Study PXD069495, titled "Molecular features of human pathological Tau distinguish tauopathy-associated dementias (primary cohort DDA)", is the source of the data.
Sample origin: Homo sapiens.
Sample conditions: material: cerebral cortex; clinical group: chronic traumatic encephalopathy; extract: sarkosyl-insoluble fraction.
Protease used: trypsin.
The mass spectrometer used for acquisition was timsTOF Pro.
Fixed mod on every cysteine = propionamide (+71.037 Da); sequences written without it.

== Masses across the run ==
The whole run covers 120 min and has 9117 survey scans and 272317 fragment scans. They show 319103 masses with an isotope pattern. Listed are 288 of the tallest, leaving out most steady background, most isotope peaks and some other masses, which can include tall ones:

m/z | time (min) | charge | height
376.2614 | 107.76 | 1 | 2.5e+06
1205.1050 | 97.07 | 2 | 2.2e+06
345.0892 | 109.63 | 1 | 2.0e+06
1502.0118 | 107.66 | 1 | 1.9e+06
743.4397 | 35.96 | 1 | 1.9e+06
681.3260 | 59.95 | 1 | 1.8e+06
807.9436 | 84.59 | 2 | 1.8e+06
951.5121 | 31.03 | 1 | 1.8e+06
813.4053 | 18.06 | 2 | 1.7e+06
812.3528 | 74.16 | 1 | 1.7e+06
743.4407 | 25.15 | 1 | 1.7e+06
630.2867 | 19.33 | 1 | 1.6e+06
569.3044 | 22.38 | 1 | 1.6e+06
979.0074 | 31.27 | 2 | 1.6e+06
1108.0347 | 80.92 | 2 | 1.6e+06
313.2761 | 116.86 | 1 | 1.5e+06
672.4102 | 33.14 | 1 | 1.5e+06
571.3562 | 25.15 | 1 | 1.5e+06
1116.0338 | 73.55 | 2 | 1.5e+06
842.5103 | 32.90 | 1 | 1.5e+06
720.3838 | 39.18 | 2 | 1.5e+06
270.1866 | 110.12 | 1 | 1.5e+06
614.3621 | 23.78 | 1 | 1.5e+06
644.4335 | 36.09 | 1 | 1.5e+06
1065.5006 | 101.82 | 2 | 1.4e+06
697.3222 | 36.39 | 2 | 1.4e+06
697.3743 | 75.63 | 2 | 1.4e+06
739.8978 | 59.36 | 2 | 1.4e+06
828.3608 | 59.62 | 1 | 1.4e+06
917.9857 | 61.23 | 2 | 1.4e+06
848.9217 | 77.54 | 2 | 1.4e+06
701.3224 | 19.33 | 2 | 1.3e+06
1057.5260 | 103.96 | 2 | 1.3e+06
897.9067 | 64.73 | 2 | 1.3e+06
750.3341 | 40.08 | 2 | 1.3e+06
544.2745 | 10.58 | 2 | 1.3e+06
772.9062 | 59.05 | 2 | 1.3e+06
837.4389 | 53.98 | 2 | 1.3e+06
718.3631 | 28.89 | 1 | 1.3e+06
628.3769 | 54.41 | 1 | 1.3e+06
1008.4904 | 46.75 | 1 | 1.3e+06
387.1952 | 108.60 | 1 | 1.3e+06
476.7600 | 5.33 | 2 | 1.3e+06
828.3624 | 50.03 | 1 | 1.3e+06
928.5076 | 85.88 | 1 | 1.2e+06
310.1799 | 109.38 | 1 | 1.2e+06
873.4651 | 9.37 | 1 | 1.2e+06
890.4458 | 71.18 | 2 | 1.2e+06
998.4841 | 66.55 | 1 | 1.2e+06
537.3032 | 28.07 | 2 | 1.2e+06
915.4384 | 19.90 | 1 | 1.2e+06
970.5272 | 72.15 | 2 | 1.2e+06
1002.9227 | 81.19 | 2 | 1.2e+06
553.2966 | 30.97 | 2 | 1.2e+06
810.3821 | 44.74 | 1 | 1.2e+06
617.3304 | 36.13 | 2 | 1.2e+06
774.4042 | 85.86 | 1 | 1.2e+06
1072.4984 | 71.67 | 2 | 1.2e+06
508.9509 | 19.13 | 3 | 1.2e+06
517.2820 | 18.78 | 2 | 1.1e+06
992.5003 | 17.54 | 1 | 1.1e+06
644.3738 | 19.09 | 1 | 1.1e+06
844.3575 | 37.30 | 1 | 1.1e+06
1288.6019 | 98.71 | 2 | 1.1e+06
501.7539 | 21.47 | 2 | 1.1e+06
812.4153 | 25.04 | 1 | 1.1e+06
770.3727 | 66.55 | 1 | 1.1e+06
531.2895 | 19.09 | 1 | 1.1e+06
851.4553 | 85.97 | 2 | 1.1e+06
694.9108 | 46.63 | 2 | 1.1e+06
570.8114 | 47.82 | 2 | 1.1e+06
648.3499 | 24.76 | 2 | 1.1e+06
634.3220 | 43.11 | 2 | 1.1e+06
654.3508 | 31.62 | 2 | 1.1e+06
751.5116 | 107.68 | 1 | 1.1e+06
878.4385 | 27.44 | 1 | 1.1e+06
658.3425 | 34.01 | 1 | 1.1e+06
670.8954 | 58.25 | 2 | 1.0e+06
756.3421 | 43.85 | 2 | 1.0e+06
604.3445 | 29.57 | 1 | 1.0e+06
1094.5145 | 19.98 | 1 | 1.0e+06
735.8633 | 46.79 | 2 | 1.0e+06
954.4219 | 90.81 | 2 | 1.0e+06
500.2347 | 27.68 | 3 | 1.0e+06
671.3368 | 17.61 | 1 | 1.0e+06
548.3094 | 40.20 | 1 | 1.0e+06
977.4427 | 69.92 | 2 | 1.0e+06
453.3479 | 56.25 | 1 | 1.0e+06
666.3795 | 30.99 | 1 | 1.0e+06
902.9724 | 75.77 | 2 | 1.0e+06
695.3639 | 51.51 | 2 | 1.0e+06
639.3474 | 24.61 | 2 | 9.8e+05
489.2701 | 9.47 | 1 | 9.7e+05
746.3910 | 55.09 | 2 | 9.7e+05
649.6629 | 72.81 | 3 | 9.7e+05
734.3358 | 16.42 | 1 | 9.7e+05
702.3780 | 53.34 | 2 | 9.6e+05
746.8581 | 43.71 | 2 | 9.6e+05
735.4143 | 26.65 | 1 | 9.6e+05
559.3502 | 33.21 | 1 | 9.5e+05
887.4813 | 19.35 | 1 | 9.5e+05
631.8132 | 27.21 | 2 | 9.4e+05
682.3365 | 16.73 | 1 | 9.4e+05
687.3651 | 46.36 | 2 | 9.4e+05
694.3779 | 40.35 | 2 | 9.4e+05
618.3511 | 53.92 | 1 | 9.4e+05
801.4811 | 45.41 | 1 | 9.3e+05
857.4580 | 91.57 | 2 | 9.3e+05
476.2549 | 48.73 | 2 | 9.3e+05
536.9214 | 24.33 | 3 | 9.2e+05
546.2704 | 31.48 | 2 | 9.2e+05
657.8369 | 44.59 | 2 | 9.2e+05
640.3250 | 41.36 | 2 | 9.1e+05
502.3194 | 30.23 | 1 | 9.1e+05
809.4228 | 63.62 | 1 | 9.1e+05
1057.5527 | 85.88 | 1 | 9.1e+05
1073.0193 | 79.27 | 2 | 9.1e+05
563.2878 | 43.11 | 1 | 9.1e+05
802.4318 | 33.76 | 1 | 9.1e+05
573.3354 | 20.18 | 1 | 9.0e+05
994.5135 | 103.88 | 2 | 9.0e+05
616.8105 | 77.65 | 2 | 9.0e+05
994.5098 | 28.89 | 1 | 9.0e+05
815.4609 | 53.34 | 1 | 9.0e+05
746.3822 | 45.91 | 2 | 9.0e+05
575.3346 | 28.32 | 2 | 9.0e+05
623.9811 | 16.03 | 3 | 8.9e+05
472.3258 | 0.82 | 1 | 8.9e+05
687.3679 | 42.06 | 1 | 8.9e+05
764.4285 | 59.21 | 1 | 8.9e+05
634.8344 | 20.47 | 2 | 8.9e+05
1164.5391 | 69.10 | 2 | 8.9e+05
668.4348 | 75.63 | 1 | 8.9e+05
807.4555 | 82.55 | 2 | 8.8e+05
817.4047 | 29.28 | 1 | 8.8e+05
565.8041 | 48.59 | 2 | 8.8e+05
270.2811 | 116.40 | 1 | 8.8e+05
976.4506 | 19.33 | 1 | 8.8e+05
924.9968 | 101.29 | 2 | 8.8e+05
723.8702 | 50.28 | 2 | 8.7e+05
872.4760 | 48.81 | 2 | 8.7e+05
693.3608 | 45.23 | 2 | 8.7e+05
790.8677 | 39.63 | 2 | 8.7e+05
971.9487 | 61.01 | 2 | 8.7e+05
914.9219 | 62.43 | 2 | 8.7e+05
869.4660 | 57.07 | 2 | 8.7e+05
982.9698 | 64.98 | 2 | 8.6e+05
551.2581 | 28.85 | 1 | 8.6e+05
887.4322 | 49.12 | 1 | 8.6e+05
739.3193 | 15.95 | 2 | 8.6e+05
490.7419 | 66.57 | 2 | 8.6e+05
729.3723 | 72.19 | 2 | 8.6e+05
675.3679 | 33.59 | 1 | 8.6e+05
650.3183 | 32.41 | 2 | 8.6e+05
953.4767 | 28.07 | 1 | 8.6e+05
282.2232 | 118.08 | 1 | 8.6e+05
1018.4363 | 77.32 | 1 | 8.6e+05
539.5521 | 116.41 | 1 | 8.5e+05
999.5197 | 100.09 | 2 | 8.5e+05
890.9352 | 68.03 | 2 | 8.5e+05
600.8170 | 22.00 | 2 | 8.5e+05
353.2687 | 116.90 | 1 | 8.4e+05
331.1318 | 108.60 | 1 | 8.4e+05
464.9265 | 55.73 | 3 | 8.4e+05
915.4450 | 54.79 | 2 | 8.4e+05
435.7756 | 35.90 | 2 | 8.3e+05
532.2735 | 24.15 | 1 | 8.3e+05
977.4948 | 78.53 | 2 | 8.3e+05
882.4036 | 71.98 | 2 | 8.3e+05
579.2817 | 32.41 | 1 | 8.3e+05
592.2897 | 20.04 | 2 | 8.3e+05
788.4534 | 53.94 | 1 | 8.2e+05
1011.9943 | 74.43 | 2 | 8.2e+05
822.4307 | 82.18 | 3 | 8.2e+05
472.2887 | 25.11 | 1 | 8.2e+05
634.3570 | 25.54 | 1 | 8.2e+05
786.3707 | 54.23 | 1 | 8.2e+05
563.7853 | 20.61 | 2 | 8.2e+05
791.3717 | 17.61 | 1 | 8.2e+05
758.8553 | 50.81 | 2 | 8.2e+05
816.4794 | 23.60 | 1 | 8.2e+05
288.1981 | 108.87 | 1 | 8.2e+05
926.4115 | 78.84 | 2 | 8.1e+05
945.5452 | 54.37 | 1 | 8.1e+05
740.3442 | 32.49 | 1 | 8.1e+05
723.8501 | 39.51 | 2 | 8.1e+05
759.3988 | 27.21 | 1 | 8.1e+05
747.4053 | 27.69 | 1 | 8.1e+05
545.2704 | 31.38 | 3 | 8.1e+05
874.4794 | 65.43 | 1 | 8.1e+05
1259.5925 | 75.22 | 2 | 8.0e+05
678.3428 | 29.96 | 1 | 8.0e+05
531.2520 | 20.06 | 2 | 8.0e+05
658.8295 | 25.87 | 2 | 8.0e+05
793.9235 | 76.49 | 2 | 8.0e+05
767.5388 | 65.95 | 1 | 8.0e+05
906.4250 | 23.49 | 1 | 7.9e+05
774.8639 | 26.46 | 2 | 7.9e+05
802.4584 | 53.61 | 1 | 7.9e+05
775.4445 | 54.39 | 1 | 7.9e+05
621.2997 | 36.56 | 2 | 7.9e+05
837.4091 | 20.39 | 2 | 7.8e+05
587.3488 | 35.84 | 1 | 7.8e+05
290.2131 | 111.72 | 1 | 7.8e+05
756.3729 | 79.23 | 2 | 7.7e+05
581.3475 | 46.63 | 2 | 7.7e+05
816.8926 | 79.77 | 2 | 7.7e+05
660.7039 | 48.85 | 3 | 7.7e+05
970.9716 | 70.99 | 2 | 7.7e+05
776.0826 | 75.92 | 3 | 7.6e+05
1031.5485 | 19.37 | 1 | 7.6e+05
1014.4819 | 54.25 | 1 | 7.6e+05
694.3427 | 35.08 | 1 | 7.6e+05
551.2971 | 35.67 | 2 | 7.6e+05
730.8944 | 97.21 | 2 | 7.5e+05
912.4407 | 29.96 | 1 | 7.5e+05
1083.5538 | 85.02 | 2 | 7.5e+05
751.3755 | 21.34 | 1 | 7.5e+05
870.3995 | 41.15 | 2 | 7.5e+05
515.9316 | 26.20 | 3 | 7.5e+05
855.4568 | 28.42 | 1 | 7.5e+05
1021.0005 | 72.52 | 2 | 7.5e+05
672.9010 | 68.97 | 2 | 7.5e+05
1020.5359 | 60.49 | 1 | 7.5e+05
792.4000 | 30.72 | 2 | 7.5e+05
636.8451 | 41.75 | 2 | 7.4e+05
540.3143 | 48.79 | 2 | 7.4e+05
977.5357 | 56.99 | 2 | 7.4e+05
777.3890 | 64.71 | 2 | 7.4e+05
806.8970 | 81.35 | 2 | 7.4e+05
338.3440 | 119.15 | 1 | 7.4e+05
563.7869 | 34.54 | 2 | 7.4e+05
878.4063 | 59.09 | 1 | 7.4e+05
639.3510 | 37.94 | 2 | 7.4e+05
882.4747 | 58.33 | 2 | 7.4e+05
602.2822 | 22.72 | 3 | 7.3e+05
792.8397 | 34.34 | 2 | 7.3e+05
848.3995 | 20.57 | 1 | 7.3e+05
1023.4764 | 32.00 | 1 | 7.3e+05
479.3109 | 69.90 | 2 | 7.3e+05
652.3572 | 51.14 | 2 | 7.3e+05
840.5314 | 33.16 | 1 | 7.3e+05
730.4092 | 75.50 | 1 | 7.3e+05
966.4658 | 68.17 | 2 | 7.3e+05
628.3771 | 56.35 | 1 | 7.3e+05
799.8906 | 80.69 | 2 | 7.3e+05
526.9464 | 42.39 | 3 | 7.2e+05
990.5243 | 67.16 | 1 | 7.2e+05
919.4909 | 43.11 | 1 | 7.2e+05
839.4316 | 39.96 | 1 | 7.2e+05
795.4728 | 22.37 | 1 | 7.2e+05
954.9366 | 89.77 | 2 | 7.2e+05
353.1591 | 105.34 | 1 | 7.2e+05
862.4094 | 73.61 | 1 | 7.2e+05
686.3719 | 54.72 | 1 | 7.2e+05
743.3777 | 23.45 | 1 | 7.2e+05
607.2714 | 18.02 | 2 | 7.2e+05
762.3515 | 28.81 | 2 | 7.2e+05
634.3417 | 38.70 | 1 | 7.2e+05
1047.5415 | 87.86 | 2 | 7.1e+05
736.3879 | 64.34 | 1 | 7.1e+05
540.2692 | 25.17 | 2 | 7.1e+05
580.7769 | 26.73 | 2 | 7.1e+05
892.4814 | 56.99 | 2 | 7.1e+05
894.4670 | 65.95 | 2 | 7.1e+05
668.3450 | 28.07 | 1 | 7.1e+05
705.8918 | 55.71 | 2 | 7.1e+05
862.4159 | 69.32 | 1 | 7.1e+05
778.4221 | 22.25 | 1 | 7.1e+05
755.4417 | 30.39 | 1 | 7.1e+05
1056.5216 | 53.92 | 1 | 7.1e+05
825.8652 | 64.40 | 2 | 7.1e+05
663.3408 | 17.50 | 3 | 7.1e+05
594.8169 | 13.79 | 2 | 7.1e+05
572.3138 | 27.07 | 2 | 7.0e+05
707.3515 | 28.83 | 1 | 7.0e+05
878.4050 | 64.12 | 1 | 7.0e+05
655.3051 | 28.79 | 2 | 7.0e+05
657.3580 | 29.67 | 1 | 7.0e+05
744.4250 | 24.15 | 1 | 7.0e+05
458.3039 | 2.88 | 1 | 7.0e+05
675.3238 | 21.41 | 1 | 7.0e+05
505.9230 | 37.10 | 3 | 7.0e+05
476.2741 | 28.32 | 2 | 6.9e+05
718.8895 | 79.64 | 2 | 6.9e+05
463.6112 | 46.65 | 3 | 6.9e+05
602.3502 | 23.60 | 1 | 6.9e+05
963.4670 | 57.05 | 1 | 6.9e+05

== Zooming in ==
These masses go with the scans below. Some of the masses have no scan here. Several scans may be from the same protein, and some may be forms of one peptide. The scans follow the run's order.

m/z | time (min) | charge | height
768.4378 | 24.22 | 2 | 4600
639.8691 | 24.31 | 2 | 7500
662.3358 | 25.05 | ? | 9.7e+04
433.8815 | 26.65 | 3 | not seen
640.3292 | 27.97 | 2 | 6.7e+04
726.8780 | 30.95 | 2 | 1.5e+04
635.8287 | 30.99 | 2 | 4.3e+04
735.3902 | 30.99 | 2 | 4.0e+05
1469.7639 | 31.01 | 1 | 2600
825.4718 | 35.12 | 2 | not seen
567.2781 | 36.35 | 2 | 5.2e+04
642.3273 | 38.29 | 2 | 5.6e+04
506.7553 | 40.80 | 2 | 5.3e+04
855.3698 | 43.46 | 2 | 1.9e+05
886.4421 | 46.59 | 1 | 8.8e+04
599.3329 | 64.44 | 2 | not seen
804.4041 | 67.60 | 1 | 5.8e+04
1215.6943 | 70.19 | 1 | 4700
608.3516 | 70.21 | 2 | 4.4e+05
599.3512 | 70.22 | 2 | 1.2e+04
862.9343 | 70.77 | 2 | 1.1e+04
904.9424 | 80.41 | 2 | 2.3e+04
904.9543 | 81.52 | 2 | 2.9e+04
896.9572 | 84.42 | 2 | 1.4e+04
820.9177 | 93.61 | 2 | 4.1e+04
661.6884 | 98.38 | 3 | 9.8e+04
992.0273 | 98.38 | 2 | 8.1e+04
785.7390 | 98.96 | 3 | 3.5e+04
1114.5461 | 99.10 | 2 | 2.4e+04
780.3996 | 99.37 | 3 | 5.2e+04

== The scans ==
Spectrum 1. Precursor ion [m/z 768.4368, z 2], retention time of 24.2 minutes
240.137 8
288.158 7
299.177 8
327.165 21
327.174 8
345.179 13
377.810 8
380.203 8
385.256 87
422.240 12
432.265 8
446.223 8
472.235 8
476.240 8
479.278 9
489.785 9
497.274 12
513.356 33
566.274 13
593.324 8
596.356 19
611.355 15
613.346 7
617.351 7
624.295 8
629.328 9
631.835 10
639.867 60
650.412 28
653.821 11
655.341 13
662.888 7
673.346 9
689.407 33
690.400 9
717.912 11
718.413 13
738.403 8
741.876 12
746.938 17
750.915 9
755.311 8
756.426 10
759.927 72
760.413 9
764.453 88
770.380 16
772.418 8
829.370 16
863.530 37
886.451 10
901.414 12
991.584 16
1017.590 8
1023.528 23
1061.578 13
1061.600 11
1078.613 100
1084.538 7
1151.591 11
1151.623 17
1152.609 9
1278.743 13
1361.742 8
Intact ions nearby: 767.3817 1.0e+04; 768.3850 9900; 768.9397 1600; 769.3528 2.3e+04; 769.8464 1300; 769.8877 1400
Peaks accounted for: 1078.61 y9; 764.45 y6; 385.26 y3; 759.93 precursor-17^2+; 639.87 y11^2+; 863.53 y7; 513.36 y4; 689.41 y12^2+; 650.41 y5; 1023.53 b10; 327.17 b4-18; 596.36 y10^2+; 1151.62 b11; 991.58 y8; 655.34 b7-18; 1061.58 y9-17; 1278.74 y11; 345.18 b4; 718.41 y13^2+ 13C; 717.91 y13^2+; 886.45 b9; 673.35 b7; 380.20 internal NHK; 1361.74 b13; 772.42 b8; 240.14 b3-18; 432.27 y7^2+; 288.16 internal SIS
Call: TGVSISQVNHKPLR
Certainty: confident
Competing matches: -

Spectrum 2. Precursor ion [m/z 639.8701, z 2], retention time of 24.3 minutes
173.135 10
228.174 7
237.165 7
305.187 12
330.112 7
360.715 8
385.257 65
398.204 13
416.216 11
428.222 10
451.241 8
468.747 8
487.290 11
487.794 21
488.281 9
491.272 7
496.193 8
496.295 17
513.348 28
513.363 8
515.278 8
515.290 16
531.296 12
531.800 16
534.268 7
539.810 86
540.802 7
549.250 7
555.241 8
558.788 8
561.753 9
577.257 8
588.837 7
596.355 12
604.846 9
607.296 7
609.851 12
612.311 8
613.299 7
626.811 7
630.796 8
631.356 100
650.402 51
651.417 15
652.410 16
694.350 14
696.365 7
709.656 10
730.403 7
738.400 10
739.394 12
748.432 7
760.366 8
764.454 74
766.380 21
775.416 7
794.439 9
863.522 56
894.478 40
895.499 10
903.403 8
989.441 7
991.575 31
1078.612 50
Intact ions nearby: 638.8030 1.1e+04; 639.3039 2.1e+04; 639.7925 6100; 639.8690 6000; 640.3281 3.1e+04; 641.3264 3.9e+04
Compared with scan 1, the neutral mass is about 257.13 Da lighter. Recurring here: scan 1's y3, y4, y5, y6, y7, y8, y9 and y10^2+. Moved by the same mass: scan 1's b7 to 416.22 (b4 here), b8 to 515.28 (b5 here), b10 to 766.38 (b7 here), b11 to 894.48 (b8 here).
Peaks accounted for: 631.36 precursor-17^2+; 539.81 y9^2+; 764.45 y6; 385.26 y3; 863.52 y7; 650.40 y5; 1078.61 y9; 894.48 b8; 991.58 y8; 513.35 y4; 766.38 b7; 496.30 y8^2+; 531.80 y9-17^2+ 13C; 398.20 b4-18; 531.30 y9-17^2+; 596.36 y10^2+; 416.22 b4; 487.29 a5; 515.28 b5
Call: SISQVNHKPLR
Certainty: confident
Competing matches: -

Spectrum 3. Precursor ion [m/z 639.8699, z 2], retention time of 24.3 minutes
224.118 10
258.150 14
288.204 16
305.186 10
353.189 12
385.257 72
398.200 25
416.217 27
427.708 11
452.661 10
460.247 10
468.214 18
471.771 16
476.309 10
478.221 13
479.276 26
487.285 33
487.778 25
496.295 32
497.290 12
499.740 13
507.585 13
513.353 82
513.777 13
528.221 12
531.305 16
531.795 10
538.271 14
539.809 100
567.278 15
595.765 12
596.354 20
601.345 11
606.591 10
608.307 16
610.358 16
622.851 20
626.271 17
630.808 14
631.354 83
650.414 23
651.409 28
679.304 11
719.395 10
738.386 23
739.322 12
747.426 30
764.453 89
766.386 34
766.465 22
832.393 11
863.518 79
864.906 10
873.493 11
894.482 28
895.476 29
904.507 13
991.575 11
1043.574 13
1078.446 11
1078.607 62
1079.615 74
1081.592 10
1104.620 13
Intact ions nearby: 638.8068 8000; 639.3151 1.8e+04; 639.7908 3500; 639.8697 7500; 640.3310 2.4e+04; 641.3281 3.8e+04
Same precursor as scan 2 and at about the same time. Recurring here: scan 2's y5, y6, y7, y8, y8^2+, y9, y9^2+ and y10^2+.
Peaks accounted for: 539.81 y9^2+; 764.45 y6; 631.35 precursor-17^2+; 513.35 y4; 863.52 y7; 1079.62 y9 13C; 385.26 y3; 1078.61 y9; 766.39 b7; 496.30 y8^2+; 747.43 y6-17; 894.48 b8; 416.22 b4; 479.28 internal VNHK; 487.78 y8-17^2+; 398.20 b4-18; 650.41 y5; 596.35 y10^2+; 288.20 y2; 1104.62 b10; 991.58 y8
Call: SISQVNHKPLR
Certainty: confident
Competing matches: -

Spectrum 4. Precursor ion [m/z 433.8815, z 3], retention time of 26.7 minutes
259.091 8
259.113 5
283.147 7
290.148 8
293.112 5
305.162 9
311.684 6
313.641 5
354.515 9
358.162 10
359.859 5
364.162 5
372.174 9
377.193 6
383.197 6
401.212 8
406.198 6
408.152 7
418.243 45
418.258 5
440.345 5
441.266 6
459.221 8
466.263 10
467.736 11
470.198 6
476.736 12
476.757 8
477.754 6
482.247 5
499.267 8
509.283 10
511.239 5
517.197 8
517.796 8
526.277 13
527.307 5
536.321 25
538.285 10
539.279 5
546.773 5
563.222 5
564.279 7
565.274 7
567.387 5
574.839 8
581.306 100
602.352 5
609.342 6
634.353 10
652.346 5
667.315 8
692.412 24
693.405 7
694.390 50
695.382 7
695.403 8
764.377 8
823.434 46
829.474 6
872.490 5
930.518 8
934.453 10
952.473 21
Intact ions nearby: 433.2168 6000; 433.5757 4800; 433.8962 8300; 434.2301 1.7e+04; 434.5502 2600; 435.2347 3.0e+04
Peaks accounted for: 581.31 y4; 694.39 y5; 823.43 y6; 418.24 y3; 952.47 y7; 526.28 y8^2+; 467.74 y7-18^2+; 358.16 internal VEE; 290.15 y2; 401.21 y3-17; 259.09 internal EE; 564.28 y4-17; 406.20 internal EIY
Call: M(ox)TVEEIYKDR
Certainty: confident
Competing matches: -

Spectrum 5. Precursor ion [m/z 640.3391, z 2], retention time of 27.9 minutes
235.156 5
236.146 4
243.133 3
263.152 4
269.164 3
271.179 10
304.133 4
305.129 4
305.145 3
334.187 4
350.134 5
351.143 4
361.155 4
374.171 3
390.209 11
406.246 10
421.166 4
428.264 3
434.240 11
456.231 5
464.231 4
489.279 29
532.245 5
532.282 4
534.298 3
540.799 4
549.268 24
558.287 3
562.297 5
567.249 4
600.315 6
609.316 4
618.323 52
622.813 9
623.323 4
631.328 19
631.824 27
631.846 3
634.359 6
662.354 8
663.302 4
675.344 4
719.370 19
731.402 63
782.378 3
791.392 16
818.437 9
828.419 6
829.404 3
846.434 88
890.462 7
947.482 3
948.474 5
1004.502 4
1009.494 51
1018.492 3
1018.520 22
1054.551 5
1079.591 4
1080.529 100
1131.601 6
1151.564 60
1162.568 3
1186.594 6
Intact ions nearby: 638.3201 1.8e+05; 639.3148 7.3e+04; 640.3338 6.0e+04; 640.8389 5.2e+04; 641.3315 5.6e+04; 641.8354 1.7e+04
Peaks accounted for: 1080.53 y9; 846.43 y7; 731.40 y6; 1151.56 y10; 618.32 y5; 1009.49 y8; 489.28 y4; 631.82 precursor-17^2+; 549.27 b5; 631.33 precursor-18^2+; 791.39 b7; 434.24 b4; 390.21 y3; 271.18 b3; 406.25 a4; 662.35 b6; 890.46 b8; 600.32 y5-18; 828.42 y7-18; 634.36 a6; 532.25 b5-17; 350.13 internal AYD; 1004.50 b9; 243.13 internal IE; 829.40 y7-17
Call: KAAYDIEVNTR
Certainty: confident
Competing matches: -

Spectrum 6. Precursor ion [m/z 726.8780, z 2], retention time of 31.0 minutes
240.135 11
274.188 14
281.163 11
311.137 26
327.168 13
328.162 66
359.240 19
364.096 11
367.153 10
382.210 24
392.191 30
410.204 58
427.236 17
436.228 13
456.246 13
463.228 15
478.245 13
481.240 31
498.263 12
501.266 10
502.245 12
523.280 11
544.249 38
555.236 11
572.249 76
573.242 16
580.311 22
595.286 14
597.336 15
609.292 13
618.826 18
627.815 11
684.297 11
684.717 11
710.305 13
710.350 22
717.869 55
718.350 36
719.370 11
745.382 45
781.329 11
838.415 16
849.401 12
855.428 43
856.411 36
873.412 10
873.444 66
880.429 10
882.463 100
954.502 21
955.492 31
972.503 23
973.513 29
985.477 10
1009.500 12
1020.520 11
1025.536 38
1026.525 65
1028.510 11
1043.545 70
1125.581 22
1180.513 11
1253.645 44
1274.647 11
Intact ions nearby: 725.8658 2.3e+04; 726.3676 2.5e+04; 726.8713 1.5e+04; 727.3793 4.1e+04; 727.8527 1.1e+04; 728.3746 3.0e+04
Peaks accounted for: no assignments
Call: unknown

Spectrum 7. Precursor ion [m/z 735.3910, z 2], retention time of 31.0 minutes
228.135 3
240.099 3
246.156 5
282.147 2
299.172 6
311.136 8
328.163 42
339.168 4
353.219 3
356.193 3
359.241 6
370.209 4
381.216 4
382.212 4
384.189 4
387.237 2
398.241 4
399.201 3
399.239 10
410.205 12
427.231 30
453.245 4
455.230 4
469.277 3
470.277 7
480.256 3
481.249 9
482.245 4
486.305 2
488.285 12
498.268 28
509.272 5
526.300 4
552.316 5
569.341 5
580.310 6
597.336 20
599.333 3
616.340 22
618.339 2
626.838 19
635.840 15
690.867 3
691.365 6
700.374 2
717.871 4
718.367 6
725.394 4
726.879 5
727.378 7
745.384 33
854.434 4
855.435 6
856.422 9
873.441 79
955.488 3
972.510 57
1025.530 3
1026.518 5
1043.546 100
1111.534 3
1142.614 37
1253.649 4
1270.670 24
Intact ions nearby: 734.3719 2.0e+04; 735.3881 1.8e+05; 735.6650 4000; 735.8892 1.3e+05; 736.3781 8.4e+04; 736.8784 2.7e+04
Peaks accounted for: 1043.55 y9; 873.44 y7; 972.51 y8; 328.16 b3; 1142.61 y10; 745.38 y6; 427.23 b4; 498.27 b5; 1270.67 y11; 616.34 y5; 597.34 b6; 626.84 y11-18^2+; 635.84 y11^2+; 488.29 y4; 410.21 b4-17; 856.42 y7-17; 311.14 b3-17; 727.38 y6-18; 470.28 y4-18; 580.31 b6-17; 299.17 internal QVA; 855.44 y7-18; 359.24 y3; 691.37 y12-17^2+; 246.16 y2; 726.88 precursor-17^2+; 1026.52 y9-17; 569.34 a6; 725.39 b7; 1253.65 y11-17; 854.43 b8; 398.24 internal QVAV; 228.14 internal QV; 1111.53 b10; 356.19 internal QQV; 480.26 b5-18; 955.49 y8-17; 690.87 y12-18^2+; 1025.53 y9-18
Call: AQQVAVQEQEIAR
Certainty: confident
Competing matches: -

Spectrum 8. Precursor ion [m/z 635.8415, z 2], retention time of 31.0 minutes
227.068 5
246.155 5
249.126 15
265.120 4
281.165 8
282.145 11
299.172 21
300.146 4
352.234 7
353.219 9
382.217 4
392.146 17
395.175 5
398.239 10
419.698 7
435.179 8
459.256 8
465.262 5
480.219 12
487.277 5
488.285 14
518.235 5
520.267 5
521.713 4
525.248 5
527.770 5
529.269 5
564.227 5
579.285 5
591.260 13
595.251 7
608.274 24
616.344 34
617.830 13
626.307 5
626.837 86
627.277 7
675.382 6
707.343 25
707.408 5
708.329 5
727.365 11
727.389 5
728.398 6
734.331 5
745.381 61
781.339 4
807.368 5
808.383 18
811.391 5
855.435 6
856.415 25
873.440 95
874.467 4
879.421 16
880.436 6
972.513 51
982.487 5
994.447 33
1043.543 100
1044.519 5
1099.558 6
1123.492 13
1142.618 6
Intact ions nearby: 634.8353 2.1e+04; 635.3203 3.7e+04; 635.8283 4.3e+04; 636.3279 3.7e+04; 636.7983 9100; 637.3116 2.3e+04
Relative to scan 7, the neutral mass is about 199.10 Da lighter. The two peak together, so the shorter may have broken off the longer in the ion source. Shared peaks include scan 7's y2, y4, y5, y6, y7, y8, y9 and y10. Moved by the same mass: that scan's b5 to 299.17 (b3 here), b6 to 398.24 (b4 here).
Peaks accounted for: 1043.54 y9; 873.44 y7; 626.84 precursor-18^2+; 745.38 y6; 972.51 y8; 616.34 y5; 856.42 y7-17; 299.17 b3; 488.29 y4; 727.37 y6-18; 282.15 b3-17; 398.24 b4; 281.17 b3-18; 855.44 y7-18; 1142.62 y10; 246.16 y2
Call: QVAVQEQEIAR
Certainty: confident
Competing matches: -

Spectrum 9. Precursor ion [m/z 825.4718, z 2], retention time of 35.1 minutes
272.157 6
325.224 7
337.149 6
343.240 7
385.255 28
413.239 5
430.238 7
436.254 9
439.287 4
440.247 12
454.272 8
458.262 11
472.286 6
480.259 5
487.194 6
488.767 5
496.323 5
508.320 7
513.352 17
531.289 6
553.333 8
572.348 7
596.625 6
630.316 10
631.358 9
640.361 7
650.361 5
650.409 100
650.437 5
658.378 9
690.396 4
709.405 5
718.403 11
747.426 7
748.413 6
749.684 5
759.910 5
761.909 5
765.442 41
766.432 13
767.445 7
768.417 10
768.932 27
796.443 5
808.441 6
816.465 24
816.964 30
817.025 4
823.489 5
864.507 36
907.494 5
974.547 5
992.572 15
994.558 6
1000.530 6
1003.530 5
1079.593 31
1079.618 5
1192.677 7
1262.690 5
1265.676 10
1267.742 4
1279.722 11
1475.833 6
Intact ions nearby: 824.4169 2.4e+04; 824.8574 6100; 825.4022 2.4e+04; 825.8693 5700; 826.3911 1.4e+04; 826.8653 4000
Compared with scan 1, the neutral mass is about 114.07 Da heavier. Recurring here: scan 1's y3, y4 and y5. Moved by the same mass: scan 1's b9 to 1000.53 (b10 here), b11 to 1265.68 (b12 here), b13 to 1475.83 (b14 here), y9 to 1192.68 (y10 here).
Peaks accounted for: 650.41 y5; 765.44 y6; 864.51 y7; 1079.59 y9; 816.96 precursor-17^2+; 385.26 y3; 768.93 y14^2+; 816.47 precursor-18^2+; 513.35 y4; 992.57 y8; 440.25 b5-18; 458.26 b5; 1279.72 y11; 718.40 y13^2+; 768.42 b8-18; 1265.68 b12; 631.36 y11-18^2+; 658.38 b7; 553.33 b6-18; 640.36 y11^2+; 1192.68 y10; 1000.53 b10; 748.41 y6-17; 272.16 b3; 531.29 y9-18^2+; 1475.83 b14; 496.32 y4-17; 709.41 y13-18^2+; 759.91 y14-18^2+; 480.26 internal VN(deam)HK; 1262.69 y11-17
Call: LTGVSISQVN(deam)HKPLR
Certainty: confident
Competing matches: -

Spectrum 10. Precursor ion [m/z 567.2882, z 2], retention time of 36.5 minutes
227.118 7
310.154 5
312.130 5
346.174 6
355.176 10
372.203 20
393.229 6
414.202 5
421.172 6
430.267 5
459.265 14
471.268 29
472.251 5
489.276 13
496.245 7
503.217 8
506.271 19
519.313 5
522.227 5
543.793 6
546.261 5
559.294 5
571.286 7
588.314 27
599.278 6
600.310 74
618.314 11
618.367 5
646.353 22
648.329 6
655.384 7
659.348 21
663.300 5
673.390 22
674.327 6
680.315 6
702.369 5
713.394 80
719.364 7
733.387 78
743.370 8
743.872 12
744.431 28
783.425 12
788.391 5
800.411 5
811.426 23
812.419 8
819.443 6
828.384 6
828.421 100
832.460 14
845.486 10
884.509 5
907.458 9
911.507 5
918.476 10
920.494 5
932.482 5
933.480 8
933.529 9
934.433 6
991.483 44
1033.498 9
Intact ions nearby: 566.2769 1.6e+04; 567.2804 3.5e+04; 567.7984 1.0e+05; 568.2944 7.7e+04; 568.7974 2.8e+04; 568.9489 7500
Peaks accounted for: 828.42 y7; 713.39 y6; 600.31 y5; 991.48 y8; 471.27 y4; 372.20 y3; 355.18 y3-17; 496.25 y8^2+; 421.17 b4; 663.30 b6
Call: AAYDIEVNT(-h2o)R
Certainty: probable
Competing matches: -

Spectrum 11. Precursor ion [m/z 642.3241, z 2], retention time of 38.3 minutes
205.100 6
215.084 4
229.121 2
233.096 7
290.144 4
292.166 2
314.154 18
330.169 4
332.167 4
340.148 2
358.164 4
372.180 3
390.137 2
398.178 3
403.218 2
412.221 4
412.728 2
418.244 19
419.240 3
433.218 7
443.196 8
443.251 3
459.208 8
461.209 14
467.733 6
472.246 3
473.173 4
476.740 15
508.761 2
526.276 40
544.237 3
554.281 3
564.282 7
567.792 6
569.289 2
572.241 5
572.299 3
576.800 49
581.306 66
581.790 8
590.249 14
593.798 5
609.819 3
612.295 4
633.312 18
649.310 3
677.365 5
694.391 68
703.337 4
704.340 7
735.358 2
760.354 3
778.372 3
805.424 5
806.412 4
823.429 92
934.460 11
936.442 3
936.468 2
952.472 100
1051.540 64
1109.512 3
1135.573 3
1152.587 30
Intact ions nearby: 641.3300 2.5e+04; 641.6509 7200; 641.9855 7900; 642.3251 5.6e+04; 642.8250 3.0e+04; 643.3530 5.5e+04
Relative to scan 4, this peptide measures about 15.99 Da lighter. Shared peaks include scan 4's y2, y3, y4, y5, y6, y7 and y8^2+.
Peaks accounted for: 952.47 y7; 823.43 y6; 694.39 y5; 581.31 y4; 1051.54 y8; 576.80 y9^2+; 526.28 y8^2+; 1152.59 y9; 418.24 y3; 633.31 precursor-18^2+; 314.15 b3-18; 476.74 y7^2+; 590.25 b5; 461.21 b4; 934.46 y7-18; 443.20 b4-18; 459.21 internal TVEE; 233.10 b2; 564.28 y4-17; 467.73 y7-18^2+; 205.10 a2; 567.79 y9-18^2+; 805.42 y6-18; 572.24 b5-18; 677.37 y5-17; 703.34 b6; 806.41 y6-17; 412.22 y6^2+; 358.16 internal VEE; 290.14 y2; 332.17 b3; 215.08 b2-18; 330.17 internal TVE; 1135.57 y9-17; 372.18 internal EEI; 1109.51 b9; 292.17 internal YK; 403.22 y6-18^2+
Call: MTVEEIYKDR
Certainty: confident
Competing matches: -

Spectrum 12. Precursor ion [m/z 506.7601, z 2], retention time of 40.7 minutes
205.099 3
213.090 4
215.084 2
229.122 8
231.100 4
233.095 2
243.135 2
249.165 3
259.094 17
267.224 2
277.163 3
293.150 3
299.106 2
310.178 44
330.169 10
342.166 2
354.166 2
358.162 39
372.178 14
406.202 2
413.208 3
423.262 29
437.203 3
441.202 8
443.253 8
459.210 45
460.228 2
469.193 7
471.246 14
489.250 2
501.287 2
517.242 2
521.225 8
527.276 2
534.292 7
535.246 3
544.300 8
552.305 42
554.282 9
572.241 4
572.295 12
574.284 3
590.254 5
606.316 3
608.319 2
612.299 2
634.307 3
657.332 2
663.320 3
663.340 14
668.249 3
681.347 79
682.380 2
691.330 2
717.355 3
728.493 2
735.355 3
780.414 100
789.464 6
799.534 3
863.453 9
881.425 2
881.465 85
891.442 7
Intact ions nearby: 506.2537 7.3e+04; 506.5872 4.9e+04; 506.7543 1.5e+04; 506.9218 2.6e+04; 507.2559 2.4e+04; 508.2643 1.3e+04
Compared with scan 11, the neutral mass is about 271.13 Da lighter. Shared peaks include that scan's b2 and b5. Moved by the same mass: scan 11's y4 to 310.18 (y2 here), y5 to 423.26 (y3 here), y6 to 552.31 (y4 here), y7 to 681.35 (y5 here), y8 to 780.41 (y6 here).
Peaks accounted for: 780.41 y6; 881.47 y7; 681.35 y5; 459.21 internal TVEE; 310.18 y2; 552.31 y4; 358.16 internal VEE; 423.26 y3; 259.09 internal EE; 471.25 internal VEEI; 663.34 y5-18; 372.18 internal EEI; 330.17 internal TVE; 863.45 y7-18; 534.29 y4-18; 590.25 b5; 572.24 b5-18; 231.10 internal EE-28; 205.10 a2; 293.15 y2-17; 233.10 b2; 243.14 internal EI; 406.20 internal EIY; 354.17 internal EEI-18; 215.08 b2-18
Call: MTVEEIYK
Certainty: confident
Competing matches: -

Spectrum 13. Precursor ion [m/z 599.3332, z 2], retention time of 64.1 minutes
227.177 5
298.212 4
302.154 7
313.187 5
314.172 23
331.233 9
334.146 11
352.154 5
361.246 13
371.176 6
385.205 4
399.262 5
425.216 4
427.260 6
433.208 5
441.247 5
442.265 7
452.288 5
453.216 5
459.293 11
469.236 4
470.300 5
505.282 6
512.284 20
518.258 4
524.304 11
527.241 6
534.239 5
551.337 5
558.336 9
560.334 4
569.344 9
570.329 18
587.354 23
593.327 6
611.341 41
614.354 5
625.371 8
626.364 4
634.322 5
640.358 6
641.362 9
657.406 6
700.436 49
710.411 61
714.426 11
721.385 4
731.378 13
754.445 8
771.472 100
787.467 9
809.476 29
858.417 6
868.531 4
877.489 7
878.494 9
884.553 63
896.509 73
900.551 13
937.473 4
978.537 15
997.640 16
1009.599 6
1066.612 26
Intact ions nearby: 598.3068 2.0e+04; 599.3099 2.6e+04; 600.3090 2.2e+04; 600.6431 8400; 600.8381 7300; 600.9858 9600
Peaks accounted for: 896.51 y8; 710.41 y6; 611.34 y5; 809.48 y7; 1066.61 y10; 361.25 y3; 524.30 y4; 878.49 y8-18; 302.15 b3; 1009.60 y9; 371.18 b4-18; 593.33 y5-18; 399.26 internal ISVV; 352.15 internal SYT
Call: MGISVVSYTLK
Certainty: confident
Competing matches: -

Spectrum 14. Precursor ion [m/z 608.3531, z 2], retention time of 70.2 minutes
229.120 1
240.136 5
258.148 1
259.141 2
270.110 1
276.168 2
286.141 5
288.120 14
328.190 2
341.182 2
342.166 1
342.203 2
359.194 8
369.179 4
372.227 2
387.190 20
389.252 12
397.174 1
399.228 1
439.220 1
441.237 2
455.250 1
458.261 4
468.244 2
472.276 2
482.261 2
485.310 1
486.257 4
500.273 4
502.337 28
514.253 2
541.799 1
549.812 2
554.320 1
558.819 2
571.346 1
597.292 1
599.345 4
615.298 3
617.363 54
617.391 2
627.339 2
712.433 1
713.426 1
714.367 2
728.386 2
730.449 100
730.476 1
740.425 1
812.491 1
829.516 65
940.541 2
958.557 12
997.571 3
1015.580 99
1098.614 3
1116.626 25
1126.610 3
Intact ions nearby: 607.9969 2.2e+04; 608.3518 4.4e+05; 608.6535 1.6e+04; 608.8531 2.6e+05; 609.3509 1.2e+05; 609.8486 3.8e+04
Peaks accounted for: 730.45 y6; 1015.58 y9; 829.52 y7; 617.36 y5; 502.34 y4; 1116.63 y10; 387.19 b4; 288.12 internal TGE; 958.56 y8; 389.25 y3; 359.19 a4; 240.14 b3-18; 286.14 internal GEV; 486.26 b5; 458.26 a5; 599.35 b6; 369.18 b4-18; 997.57 y9-18; 1098.61 y10-18; 276.17 y2; 468.24 b5-18; 549.81 y10-18^2+; 714.37 b7; 558.82 y10^2+; 328.19 internal VLD; 940.54 b9; 372.23 y3-17; 342.20 internal EVL; 259.14 y2-17; 258.15 b3; 571.35 a6; 229.12 internal EV; 713.43 y6-17; 712.43 y6-18; 270.11 internal TGE-18; 485.31 y4-17; 399.23 internal GEVL; 812.49 y7-17
Call: VTGEVLDILTR
Certainty: confident
Competing matches: -

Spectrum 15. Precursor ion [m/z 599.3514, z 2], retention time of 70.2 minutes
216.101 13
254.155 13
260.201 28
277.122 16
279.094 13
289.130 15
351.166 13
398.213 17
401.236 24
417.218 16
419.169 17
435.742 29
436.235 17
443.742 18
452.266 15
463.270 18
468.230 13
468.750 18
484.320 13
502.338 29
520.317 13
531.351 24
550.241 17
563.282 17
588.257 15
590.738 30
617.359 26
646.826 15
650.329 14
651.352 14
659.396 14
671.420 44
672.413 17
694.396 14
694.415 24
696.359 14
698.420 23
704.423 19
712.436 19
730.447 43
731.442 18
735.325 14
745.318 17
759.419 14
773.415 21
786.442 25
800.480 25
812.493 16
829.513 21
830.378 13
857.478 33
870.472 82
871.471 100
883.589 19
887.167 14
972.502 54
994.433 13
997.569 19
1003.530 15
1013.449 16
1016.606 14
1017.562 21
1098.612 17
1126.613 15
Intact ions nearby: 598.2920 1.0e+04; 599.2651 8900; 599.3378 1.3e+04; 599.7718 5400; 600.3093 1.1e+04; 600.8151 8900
Compared with scan 14, this peptide measures about 18.00 Da lighter. Recurring here: that scan's y4, y5, y6 and y7. Shifted by that mass: scan 14's b7 to 696.36, y9 to 997.57, y10 to 1098.61.
Peaks accounted for: 730.45 y6; 502.34 y4; 617.36 y5; 829.51 y7; 712.44 y6-18; 997.57 y9; 1098.61 y10; 812.49 y7-17; 696.36 b7; 484.32 y4-18; 351.17 b4-18
Call: VTGE(-h2o)VLDILTR
Certainty: likely
Competing matches: VT(-h2o)GEVLDILTR (unlikely)
The doubt is over which residue is modified.

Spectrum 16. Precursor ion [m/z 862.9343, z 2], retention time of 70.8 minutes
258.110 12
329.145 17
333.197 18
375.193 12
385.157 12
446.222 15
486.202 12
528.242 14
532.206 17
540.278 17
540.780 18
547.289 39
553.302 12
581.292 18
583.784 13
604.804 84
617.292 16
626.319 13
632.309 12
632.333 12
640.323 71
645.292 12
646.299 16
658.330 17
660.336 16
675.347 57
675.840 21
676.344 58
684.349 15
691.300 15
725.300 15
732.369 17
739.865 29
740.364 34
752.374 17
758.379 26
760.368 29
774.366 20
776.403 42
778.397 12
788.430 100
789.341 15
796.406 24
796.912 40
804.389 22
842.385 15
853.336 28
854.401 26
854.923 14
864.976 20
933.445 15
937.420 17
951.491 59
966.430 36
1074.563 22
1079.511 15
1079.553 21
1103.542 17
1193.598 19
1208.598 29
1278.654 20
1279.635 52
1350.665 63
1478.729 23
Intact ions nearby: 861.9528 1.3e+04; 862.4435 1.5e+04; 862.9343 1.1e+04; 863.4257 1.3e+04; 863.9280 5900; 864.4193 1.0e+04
Peaks accounted for: 788.43 b7; 604.80 b10^2+; 640.32 b11^2+; 1350.67 b12; 951.49 b8; 675.35 b6; 1279.64 b11; 796.91 b14^2+ 13C; 547.29 b5; 740.36 b13^2+ 13C; 739.87 b13^2+; 1208.60 b10; 854.40 precursor-17^2+; 796.41 b14^2+; 1478.73 b13; 1079.55 b9; 675.84 b12^2+; 774.37 y7; 540.78 b9^2+ 13C; 658.33 b6-17; 937.42 y8; 329.15 internal QEA; 540.28 b9^2+; 646.30 y6; 446.22 y4; 258.11 internal QE; 375.19 y3
Call: KAEAFQLYQEAAQLD
Certainty: confident
Competing matches: -

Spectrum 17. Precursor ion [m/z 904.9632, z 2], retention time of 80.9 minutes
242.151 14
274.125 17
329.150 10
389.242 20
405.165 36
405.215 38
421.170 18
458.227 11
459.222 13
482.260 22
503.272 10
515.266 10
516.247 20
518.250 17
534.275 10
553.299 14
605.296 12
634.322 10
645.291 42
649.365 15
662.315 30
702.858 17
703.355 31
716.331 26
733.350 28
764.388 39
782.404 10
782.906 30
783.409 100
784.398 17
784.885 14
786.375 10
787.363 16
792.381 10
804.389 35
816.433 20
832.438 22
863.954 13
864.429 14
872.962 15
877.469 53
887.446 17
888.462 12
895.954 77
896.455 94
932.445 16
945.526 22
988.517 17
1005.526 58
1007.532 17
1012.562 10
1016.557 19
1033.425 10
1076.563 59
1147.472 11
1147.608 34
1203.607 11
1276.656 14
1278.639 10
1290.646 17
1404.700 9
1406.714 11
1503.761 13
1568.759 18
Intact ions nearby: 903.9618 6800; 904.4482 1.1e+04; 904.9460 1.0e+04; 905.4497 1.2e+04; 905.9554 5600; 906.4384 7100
Peaks accounted for: 896.46 precursor-17^2+; 895.95 precursor-18^2+; 1076.56 y9; 1005.53 y8; 877.47 y7; 645.29 b5-17; 764.39 y6; 405.22 b3; 804.39 b7; 1147.61 y10; 662.32 b5; 733.35 b6; 716.33 b6-17; 389.24 y3; 516.25 b4-17; 421.17 internal YQE; 988.52 y8-17; 702.86 y12^2+; 784.40 y13^2+; 932.45 b8; 787.36 b7-17; 872.96 precursor-64^2+; 649.37 y5; 1276.66 y11; 242.15 b2; 503.27 y8^2+; 786.38 b7-18; 634.32 a5; 515.27 b4-18; 1404.70 y12
Call: QLYQEAAQLDM(ox)LLEK
Certainty: confident
Competing matches: -

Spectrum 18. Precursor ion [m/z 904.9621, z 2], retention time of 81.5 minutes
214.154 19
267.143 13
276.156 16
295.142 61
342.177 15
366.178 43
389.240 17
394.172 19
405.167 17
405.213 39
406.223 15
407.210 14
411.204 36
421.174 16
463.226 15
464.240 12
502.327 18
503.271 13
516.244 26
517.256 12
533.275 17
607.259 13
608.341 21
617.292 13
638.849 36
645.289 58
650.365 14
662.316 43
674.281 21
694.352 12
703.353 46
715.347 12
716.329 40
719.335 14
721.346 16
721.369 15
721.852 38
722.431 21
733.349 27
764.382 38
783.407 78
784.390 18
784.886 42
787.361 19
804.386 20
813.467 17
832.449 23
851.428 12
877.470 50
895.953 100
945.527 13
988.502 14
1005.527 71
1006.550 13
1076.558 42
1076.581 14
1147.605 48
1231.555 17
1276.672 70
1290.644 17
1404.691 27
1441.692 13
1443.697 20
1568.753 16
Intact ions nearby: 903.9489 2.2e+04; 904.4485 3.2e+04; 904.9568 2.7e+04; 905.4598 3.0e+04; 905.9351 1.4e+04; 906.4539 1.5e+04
Same precursor as scan 17. The peaks in common include that scan's y6, y7, y8, y8^2+, y9, y10, y12 and y13^2+.
Peaks accounted for: 895.95 precursor-18^2+; 1005.53 y8; 645.29 b5-17; 877.47 y7; 1147.61 y10; 662.32 b5; 1076.56 y9; 716.33 b6-17; 405.21 b3; 764.38 y6; 733.35 b6; 1404.69 y12; 516.24 b4-17; 804.39 b7; 214.15 a2; 787.36 b7-17; 502.33 y4; 784.39 y13^2+; 389.24 y3; 533.28 b4; 813.47 y7-64; 421.17 internal YQE; 276.16 y2; 988.50 y8-17; 503.27 y8^2+; 694.35 y12-17^2+; 715.35 b6-18
Call: QLYQEAAQLDM(ox)LLEK
Certainty: confident
Competing matches: -

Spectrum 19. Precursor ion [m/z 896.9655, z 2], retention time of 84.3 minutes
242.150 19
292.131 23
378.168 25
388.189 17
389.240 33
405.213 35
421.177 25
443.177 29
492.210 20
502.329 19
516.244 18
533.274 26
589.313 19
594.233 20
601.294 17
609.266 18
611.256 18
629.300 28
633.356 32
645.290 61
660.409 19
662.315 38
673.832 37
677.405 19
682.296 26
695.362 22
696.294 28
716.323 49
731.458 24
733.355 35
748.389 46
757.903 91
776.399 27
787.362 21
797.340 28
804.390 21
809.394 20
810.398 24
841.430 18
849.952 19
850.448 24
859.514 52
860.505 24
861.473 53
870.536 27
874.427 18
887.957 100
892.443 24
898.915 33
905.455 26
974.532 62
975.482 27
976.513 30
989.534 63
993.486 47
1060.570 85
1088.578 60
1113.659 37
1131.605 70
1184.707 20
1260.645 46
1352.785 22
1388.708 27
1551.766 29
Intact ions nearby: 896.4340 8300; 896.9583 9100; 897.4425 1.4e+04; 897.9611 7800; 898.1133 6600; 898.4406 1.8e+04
Relative to scan 18, this peptide measures about 15.99 Da lighter. Shared peaks include scan 18's b3, b4, b5, b6, b7, y3 and y4. Moved by the same mass: scan 18's y6 to 748.39, y7 to 861.47, y8 to 989.53, y9 to 1060.57, y10 to 1131.61.
Peaks accounted for: 887.96 precursor-18^2+; 1060.57 y9; 1131.61 y10; 989.53 y8; 645.29 b5-17; 861.47 y7; 716.32 b6-17; 1260.65 y11; 748.39 y6; 662.32 b5; 405.21 b3; 733.36 b6; 389.24 y3; 633.36 y5; 1551.77 y13; 776.40 y13^2+; 1388.71 y12; 533.27 b4; 292.13 internal YQ; 804.39 b7; 787.36 b7-17; 492.21 internal YQEA; 502.33 y4; 242.15 b2; 516.24 b4-17; 388.19 b3-17
Call: QLYQEAAQLDMLLEK
Certainty: confident
Competing matches: -

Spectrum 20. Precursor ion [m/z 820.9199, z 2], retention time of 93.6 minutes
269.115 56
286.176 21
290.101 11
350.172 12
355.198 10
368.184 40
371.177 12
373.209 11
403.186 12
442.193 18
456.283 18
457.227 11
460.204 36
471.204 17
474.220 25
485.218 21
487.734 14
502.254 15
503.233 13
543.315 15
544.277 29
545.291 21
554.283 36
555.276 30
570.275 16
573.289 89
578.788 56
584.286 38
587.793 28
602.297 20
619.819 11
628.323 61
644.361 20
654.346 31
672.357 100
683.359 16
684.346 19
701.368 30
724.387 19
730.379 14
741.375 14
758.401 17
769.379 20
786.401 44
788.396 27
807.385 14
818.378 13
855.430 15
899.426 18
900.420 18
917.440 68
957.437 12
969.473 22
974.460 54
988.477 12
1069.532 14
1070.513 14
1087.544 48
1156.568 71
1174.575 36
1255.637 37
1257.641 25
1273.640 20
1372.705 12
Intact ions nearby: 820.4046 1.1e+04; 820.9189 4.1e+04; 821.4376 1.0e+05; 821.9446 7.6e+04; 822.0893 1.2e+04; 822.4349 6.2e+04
Peaks accounted for: 672.36 b7; 573.29 b6; 1156.57 b12-18; 917.44 b9; 269.12 y2; 974.46 b10; 1087.54 b11; 786.40 b8; 368.18 y3; 1255.64 b13-18; 460.20 b5; 554.28 y5; 1174.58 b12; 654.35 b7-18; 555.28 b6-18; 969.47 y9; 545.29 a6; 286.18 internal SVV; 644.36 a7; 1273.64 b13; 769.38 b8-17; 724.39 y7; 900.42 b9-17; 442.19 b5-18; 899.43 b9-18; 758.40 a8; 855.43 y8; 1070.51 b11-17; 1069.53 b11-18; 350.17 y3-18; 1372.71 b14; 957.44 b10-17; 290.10 internal SSD; 373.21 internal SVVS
Call: VASSDLVNMGISVVSY
Certainty: confident
Competing matches: -

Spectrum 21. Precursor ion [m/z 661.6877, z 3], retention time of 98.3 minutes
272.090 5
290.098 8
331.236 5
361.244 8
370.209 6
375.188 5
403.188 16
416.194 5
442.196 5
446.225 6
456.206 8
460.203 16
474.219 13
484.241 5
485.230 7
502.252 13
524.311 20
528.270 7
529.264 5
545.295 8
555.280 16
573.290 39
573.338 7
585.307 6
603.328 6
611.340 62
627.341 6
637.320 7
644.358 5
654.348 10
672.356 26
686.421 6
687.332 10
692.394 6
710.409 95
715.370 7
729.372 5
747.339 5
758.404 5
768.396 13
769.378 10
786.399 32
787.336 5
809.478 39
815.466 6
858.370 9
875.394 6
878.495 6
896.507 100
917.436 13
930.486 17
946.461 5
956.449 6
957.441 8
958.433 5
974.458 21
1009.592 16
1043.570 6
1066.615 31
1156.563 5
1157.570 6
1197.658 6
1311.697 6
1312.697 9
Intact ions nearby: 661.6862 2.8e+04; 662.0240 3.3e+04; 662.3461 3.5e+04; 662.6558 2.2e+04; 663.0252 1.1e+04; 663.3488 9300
Relative to scan 20, this peptide measures about 342.22 Da heavier. Recurring here: that scan's b5, b6, b7, b8, b9 and b10. Moved by the same mass: that scan's y2 to 611.34 (y5 here), y3 to 710.41 (y6 here), y5 to 896.51 (y8 here), y7 to 1066.62 (y10 here), y8 to 1197.66 (y11 here).
Peaks accounted for: 896.51 y8; 710.41 y6; 611.34 y5; 573.29 b6; 809.48 y7; 786.40 b8; 1066.62 y10; 672.36 b7; 974.46 b10; 524.31 y4; 1009.59 y9; 460.20 b5; 555.28 b6-18; 917.44 b9; 769.38 b8-17; 654.35 b7-18; 1312.70 y12 13C; 957.44 b10-17; 290.10 internal SSD; 361.24 y3; 545.30 a6; 1311.70 y12; 692.39 y6-18; 956.45 b10-18; 1197.66 y11; 878.50 y8-18; 1157.57 b12-18 13C; 946.46 a10; 442.20 b5-18; 1156.56 b12-18; 644.36 a7; 416.19 internal NMGI; 758.40 a8
Call: VASSDLVNMGISVVSYTLK
Certainty: confident
Competing matches: -
Another precursor seems to contribute: ALNALCDGLIDELNQALK, charge 3, m/z 662.35; its peaks: 331.24 y3; 370.21 b4; 573.34 y5; 686.42 y6; 815.47 y7; 930.49 y8; 1043.57 y9

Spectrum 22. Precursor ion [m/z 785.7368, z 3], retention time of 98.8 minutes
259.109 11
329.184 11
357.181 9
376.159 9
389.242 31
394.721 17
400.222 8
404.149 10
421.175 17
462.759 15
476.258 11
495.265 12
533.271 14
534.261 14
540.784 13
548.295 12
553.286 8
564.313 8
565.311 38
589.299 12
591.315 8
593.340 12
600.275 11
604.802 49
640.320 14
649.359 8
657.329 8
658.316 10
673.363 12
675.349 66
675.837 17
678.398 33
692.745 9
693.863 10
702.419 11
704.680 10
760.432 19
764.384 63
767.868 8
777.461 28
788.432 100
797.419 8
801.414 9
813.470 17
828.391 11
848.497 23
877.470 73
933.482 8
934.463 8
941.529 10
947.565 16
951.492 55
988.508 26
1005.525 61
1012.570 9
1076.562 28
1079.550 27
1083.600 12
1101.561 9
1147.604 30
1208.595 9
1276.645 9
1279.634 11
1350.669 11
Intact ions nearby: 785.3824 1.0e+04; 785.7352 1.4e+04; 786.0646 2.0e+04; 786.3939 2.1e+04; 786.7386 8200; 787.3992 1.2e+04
Compared with scan 17, this peptide measures about 546.28 Da heavier. Shared peaks include scan 17's y3, y5, y6, y7, y8, y9, y10 and y11. Moved by the same mass: scan 17's b2 to 788.43 (b7 here), b3 to 951.49 (b8 here), b5 to 1208.60 (b10 here), b6 to 1279.63 (b11 here), b7 to 1350.67 (b12 here).
Peaks accounted for: 788.43 b7; 877.47 y7; 675.35 b6; 764.38 y6; 1005.53 y8; 951.49 b8; 604.80 b10^2+; 389.24 y3; 1147.60 y10; 1076.56 y9; 1079.55 b9; 988.51 y8-17; 760.43 a7; 421.18 internal YQE; 813.47 y7-64; 675.84 b12^2+; 394.72 b7^2+; 640.32 b11^2+; 533.27 internal QLYQ; 1083.60 y10-64; 1350.67 b12; 329.18 b3; 1279.63 b11; 476.26 b8^2+; 941.53 y8-64; 658.32 b6-17; 1276.65 y11; 1012.57 y9-64; 1208.60 b10; 400.22 b4; 933.48 b8-18; 657.33 b6-18; 649.36 y5; 934.46 b8-17
Call: KAEAFQLYQEAAQLDM(ox)LLEK
Certainty: confident
Competing matches: -

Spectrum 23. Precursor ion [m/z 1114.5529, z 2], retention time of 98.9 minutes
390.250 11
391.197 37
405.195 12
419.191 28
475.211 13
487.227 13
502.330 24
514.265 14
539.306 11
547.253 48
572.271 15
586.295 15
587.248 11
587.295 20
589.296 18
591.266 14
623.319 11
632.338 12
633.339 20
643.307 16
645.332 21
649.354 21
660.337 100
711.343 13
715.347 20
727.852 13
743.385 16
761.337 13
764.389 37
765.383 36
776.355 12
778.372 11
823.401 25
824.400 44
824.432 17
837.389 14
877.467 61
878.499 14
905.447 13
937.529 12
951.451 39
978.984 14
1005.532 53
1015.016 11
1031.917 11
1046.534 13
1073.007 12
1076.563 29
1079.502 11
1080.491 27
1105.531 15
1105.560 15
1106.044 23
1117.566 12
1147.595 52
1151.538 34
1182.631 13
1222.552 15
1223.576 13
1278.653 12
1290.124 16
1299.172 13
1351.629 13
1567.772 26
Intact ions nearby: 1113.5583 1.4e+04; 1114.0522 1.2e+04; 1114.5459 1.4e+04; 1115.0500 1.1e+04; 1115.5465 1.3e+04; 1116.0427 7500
Peaks accounted for: 660.34 b6; 877.47 y7; 1005.53 y8; 1147.60 y10; 547.25 b5; 824.40 b7 13C; 951.45 b8; 391.20 a4; 764.39 y6; 1151.54 b10; 1076.56 y9; 419.19 b4; 1080.49 b9; 1567.77 y13; 823.40 b7; 502.33 y4; 649.35 y5; 633.34 y5-17 13C; 643.31 b6-17; 1222.55 b11; 1105.53 precursor-17^2+; 632.34 y5-17
Call: AEAFQLYQEAAQLDM(ox)LLEK via the M+1 peak
Certainty: probable
Competing matches: -

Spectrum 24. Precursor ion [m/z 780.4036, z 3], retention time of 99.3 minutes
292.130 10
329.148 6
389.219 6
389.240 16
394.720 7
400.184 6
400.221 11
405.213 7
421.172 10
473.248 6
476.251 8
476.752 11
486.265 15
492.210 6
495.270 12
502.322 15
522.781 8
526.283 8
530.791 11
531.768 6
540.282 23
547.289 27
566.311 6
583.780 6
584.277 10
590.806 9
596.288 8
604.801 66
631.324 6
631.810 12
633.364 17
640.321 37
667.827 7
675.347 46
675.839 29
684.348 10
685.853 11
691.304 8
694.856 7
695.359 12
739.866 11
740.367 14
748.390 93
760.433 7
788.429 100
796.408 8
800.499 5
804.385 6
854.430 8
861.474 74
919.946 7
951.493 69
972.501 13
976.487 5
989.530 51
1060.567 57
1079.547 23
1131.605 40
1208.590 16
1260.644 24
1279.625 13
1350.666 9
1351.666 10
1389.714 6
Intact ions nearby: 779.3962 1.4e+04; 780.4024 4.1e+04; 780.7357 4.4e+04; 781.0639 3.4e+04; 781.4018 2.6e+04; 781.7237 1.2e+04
Compared with scan 22, this peptide measures about 16.00 Da lighter. Recurring here: that scan's b9, b10, b10^2+, b11, b11^2+, b12, b12^2+ and y3. Shifted by that mass: scan 22's y5 to 633.36, y6 to 748.39, y7 to 861.47, y8 to 989.53, y9 to 1060.57.
Peaks accounted for: 788.43 b7; 748.39 y6; 861.47 y7; 951.49 b8; 604.80 b10^2+; 1060.57 y9; 989.53 y8; 675.35 b6; 1131.61 y10; 640.32 b11^2+; 675.84 b12^2+; 547.29 b5; 1260.64 y11; 1079.55 b9; 540.28 b9^2+; 633.36 y5; 389.24 y3; 1208.59 b10; 502.32 y4; 486.27 y8-18^2+; 740.37 b13^2+ 13C; 1279.63 b11; 972.50 y8-17; 631.81 b11-17^2+; 695.36 y12^2+ 13C; 495.27 y8^2+; 400.22 b4; 530.79 y9^2+; 685.85 y12-18^2+; 739.87 b13^2+; 1351.67 b12 13C; 292.13 internal YQ; 421.17 internal YQE; 1350.67 b12; 476.25 b8^2+; 596.29 b10-17^2+; 796.41 b14^2+; 694.86 y12^2+; 405.21 internal QLY; 760.43 a7; 394.72 b7^2+; 389.22 internal FQL; 492.21 internal YQEA; 531.77 b9-17^2+; 329.15 internal QEA; 566.31 y10^2+; 400.18 internal QEAA
Call: KAEAFQLYQEAAQLDMLLEK
Certainty: confident
Competing matches: -

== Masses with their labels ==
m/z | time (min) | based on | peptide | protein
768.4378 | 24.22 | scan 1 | TGVSISQVNHKPLR | FLOT1
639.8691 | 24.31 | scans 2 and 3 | SISQVNHKPLR | FLOT1
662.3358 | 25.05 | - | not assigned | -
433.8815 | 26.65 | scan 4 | M(ox)TVEEIYKDR | FLOT1
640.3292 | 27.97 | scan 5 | KAAYDIEVNTR | FLOT1
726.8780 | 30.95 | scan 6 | not assigned | -
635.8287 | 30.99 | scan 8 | QVAVQEQEIAR | FLOT1
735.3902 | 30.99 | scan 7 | AQQVAVQEQEIAR | FLOT1
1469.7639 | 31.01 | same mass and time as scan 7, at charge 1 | AQQVAVQEQEIAR | FLOT1
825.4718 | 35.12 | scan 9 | LTGVSISQVN(deam)HKPLR | FLOT1
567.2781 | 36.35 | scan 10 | AAYDIEVNT(-h2o)R | FLOT1
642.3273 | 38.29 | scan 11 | MTVEEIYKDR | FLOT1
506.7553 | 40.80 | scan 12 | MTVEEIYK | FLOT1
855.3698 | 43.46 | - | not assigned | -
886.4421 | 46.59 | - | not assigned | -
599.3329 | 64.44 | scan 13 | MGISVVSYTLK | FLOT1
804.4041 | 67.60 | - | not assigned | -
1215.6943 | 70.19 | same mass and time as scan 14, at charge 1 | VTGEVLDILTR | FLOT1
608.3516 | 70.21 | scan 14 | VTGEVLDILTR | FLOT1
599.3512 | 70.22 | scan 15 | VTGE(-h2o)VLDILTR (site uncertain) | FLOT1
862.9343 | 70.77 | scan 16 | KAEAFQLYQEAAQLD | FLOT1
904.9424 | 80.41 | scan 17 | QLYQEAAQLDM(ox)LLEK | FLOT1
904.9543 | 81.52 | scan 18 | QLYQEAAQLDM(ox)LLEK | FLOT1
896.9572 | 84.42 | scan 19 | QLYQEAAQLDMLLEK | FLOT1
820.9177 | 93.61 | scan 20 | VASSDLVNMGISVVSY | FLOT1
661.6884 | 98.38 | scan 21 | VASSDLVNMGISVVSYTLK | FLOT1
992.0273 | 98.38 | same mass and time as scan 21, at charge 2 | VASSDLVNMGISVVSYTLK | FLOT1
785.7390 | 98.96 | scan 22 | KAEAFQLYQEAAQLDM(ox)LLEK | FLOT1
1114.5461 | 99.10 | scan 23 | AEAFQLYQEAAQLDM(ox)LLEK via the M+1 peak | FLOT1
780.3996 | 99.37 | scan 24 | KAEAFQLYQEAAQLDMLLEK | FLOT1

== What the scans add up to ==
- Scans 1, 2, 3, 4, 5, 7, 8, 9, 10, 11, 12, 13, 14, 15, 16, 17, 18, 19, 20, 21, 22, 23 and 24: 17 peptides of Flotillin-1 (FLOT1, O75955). These scans cover residues 115-124, 134-152, 220-230, 262-274, 341-360, 393-403 and 411-425 of its 427 residues.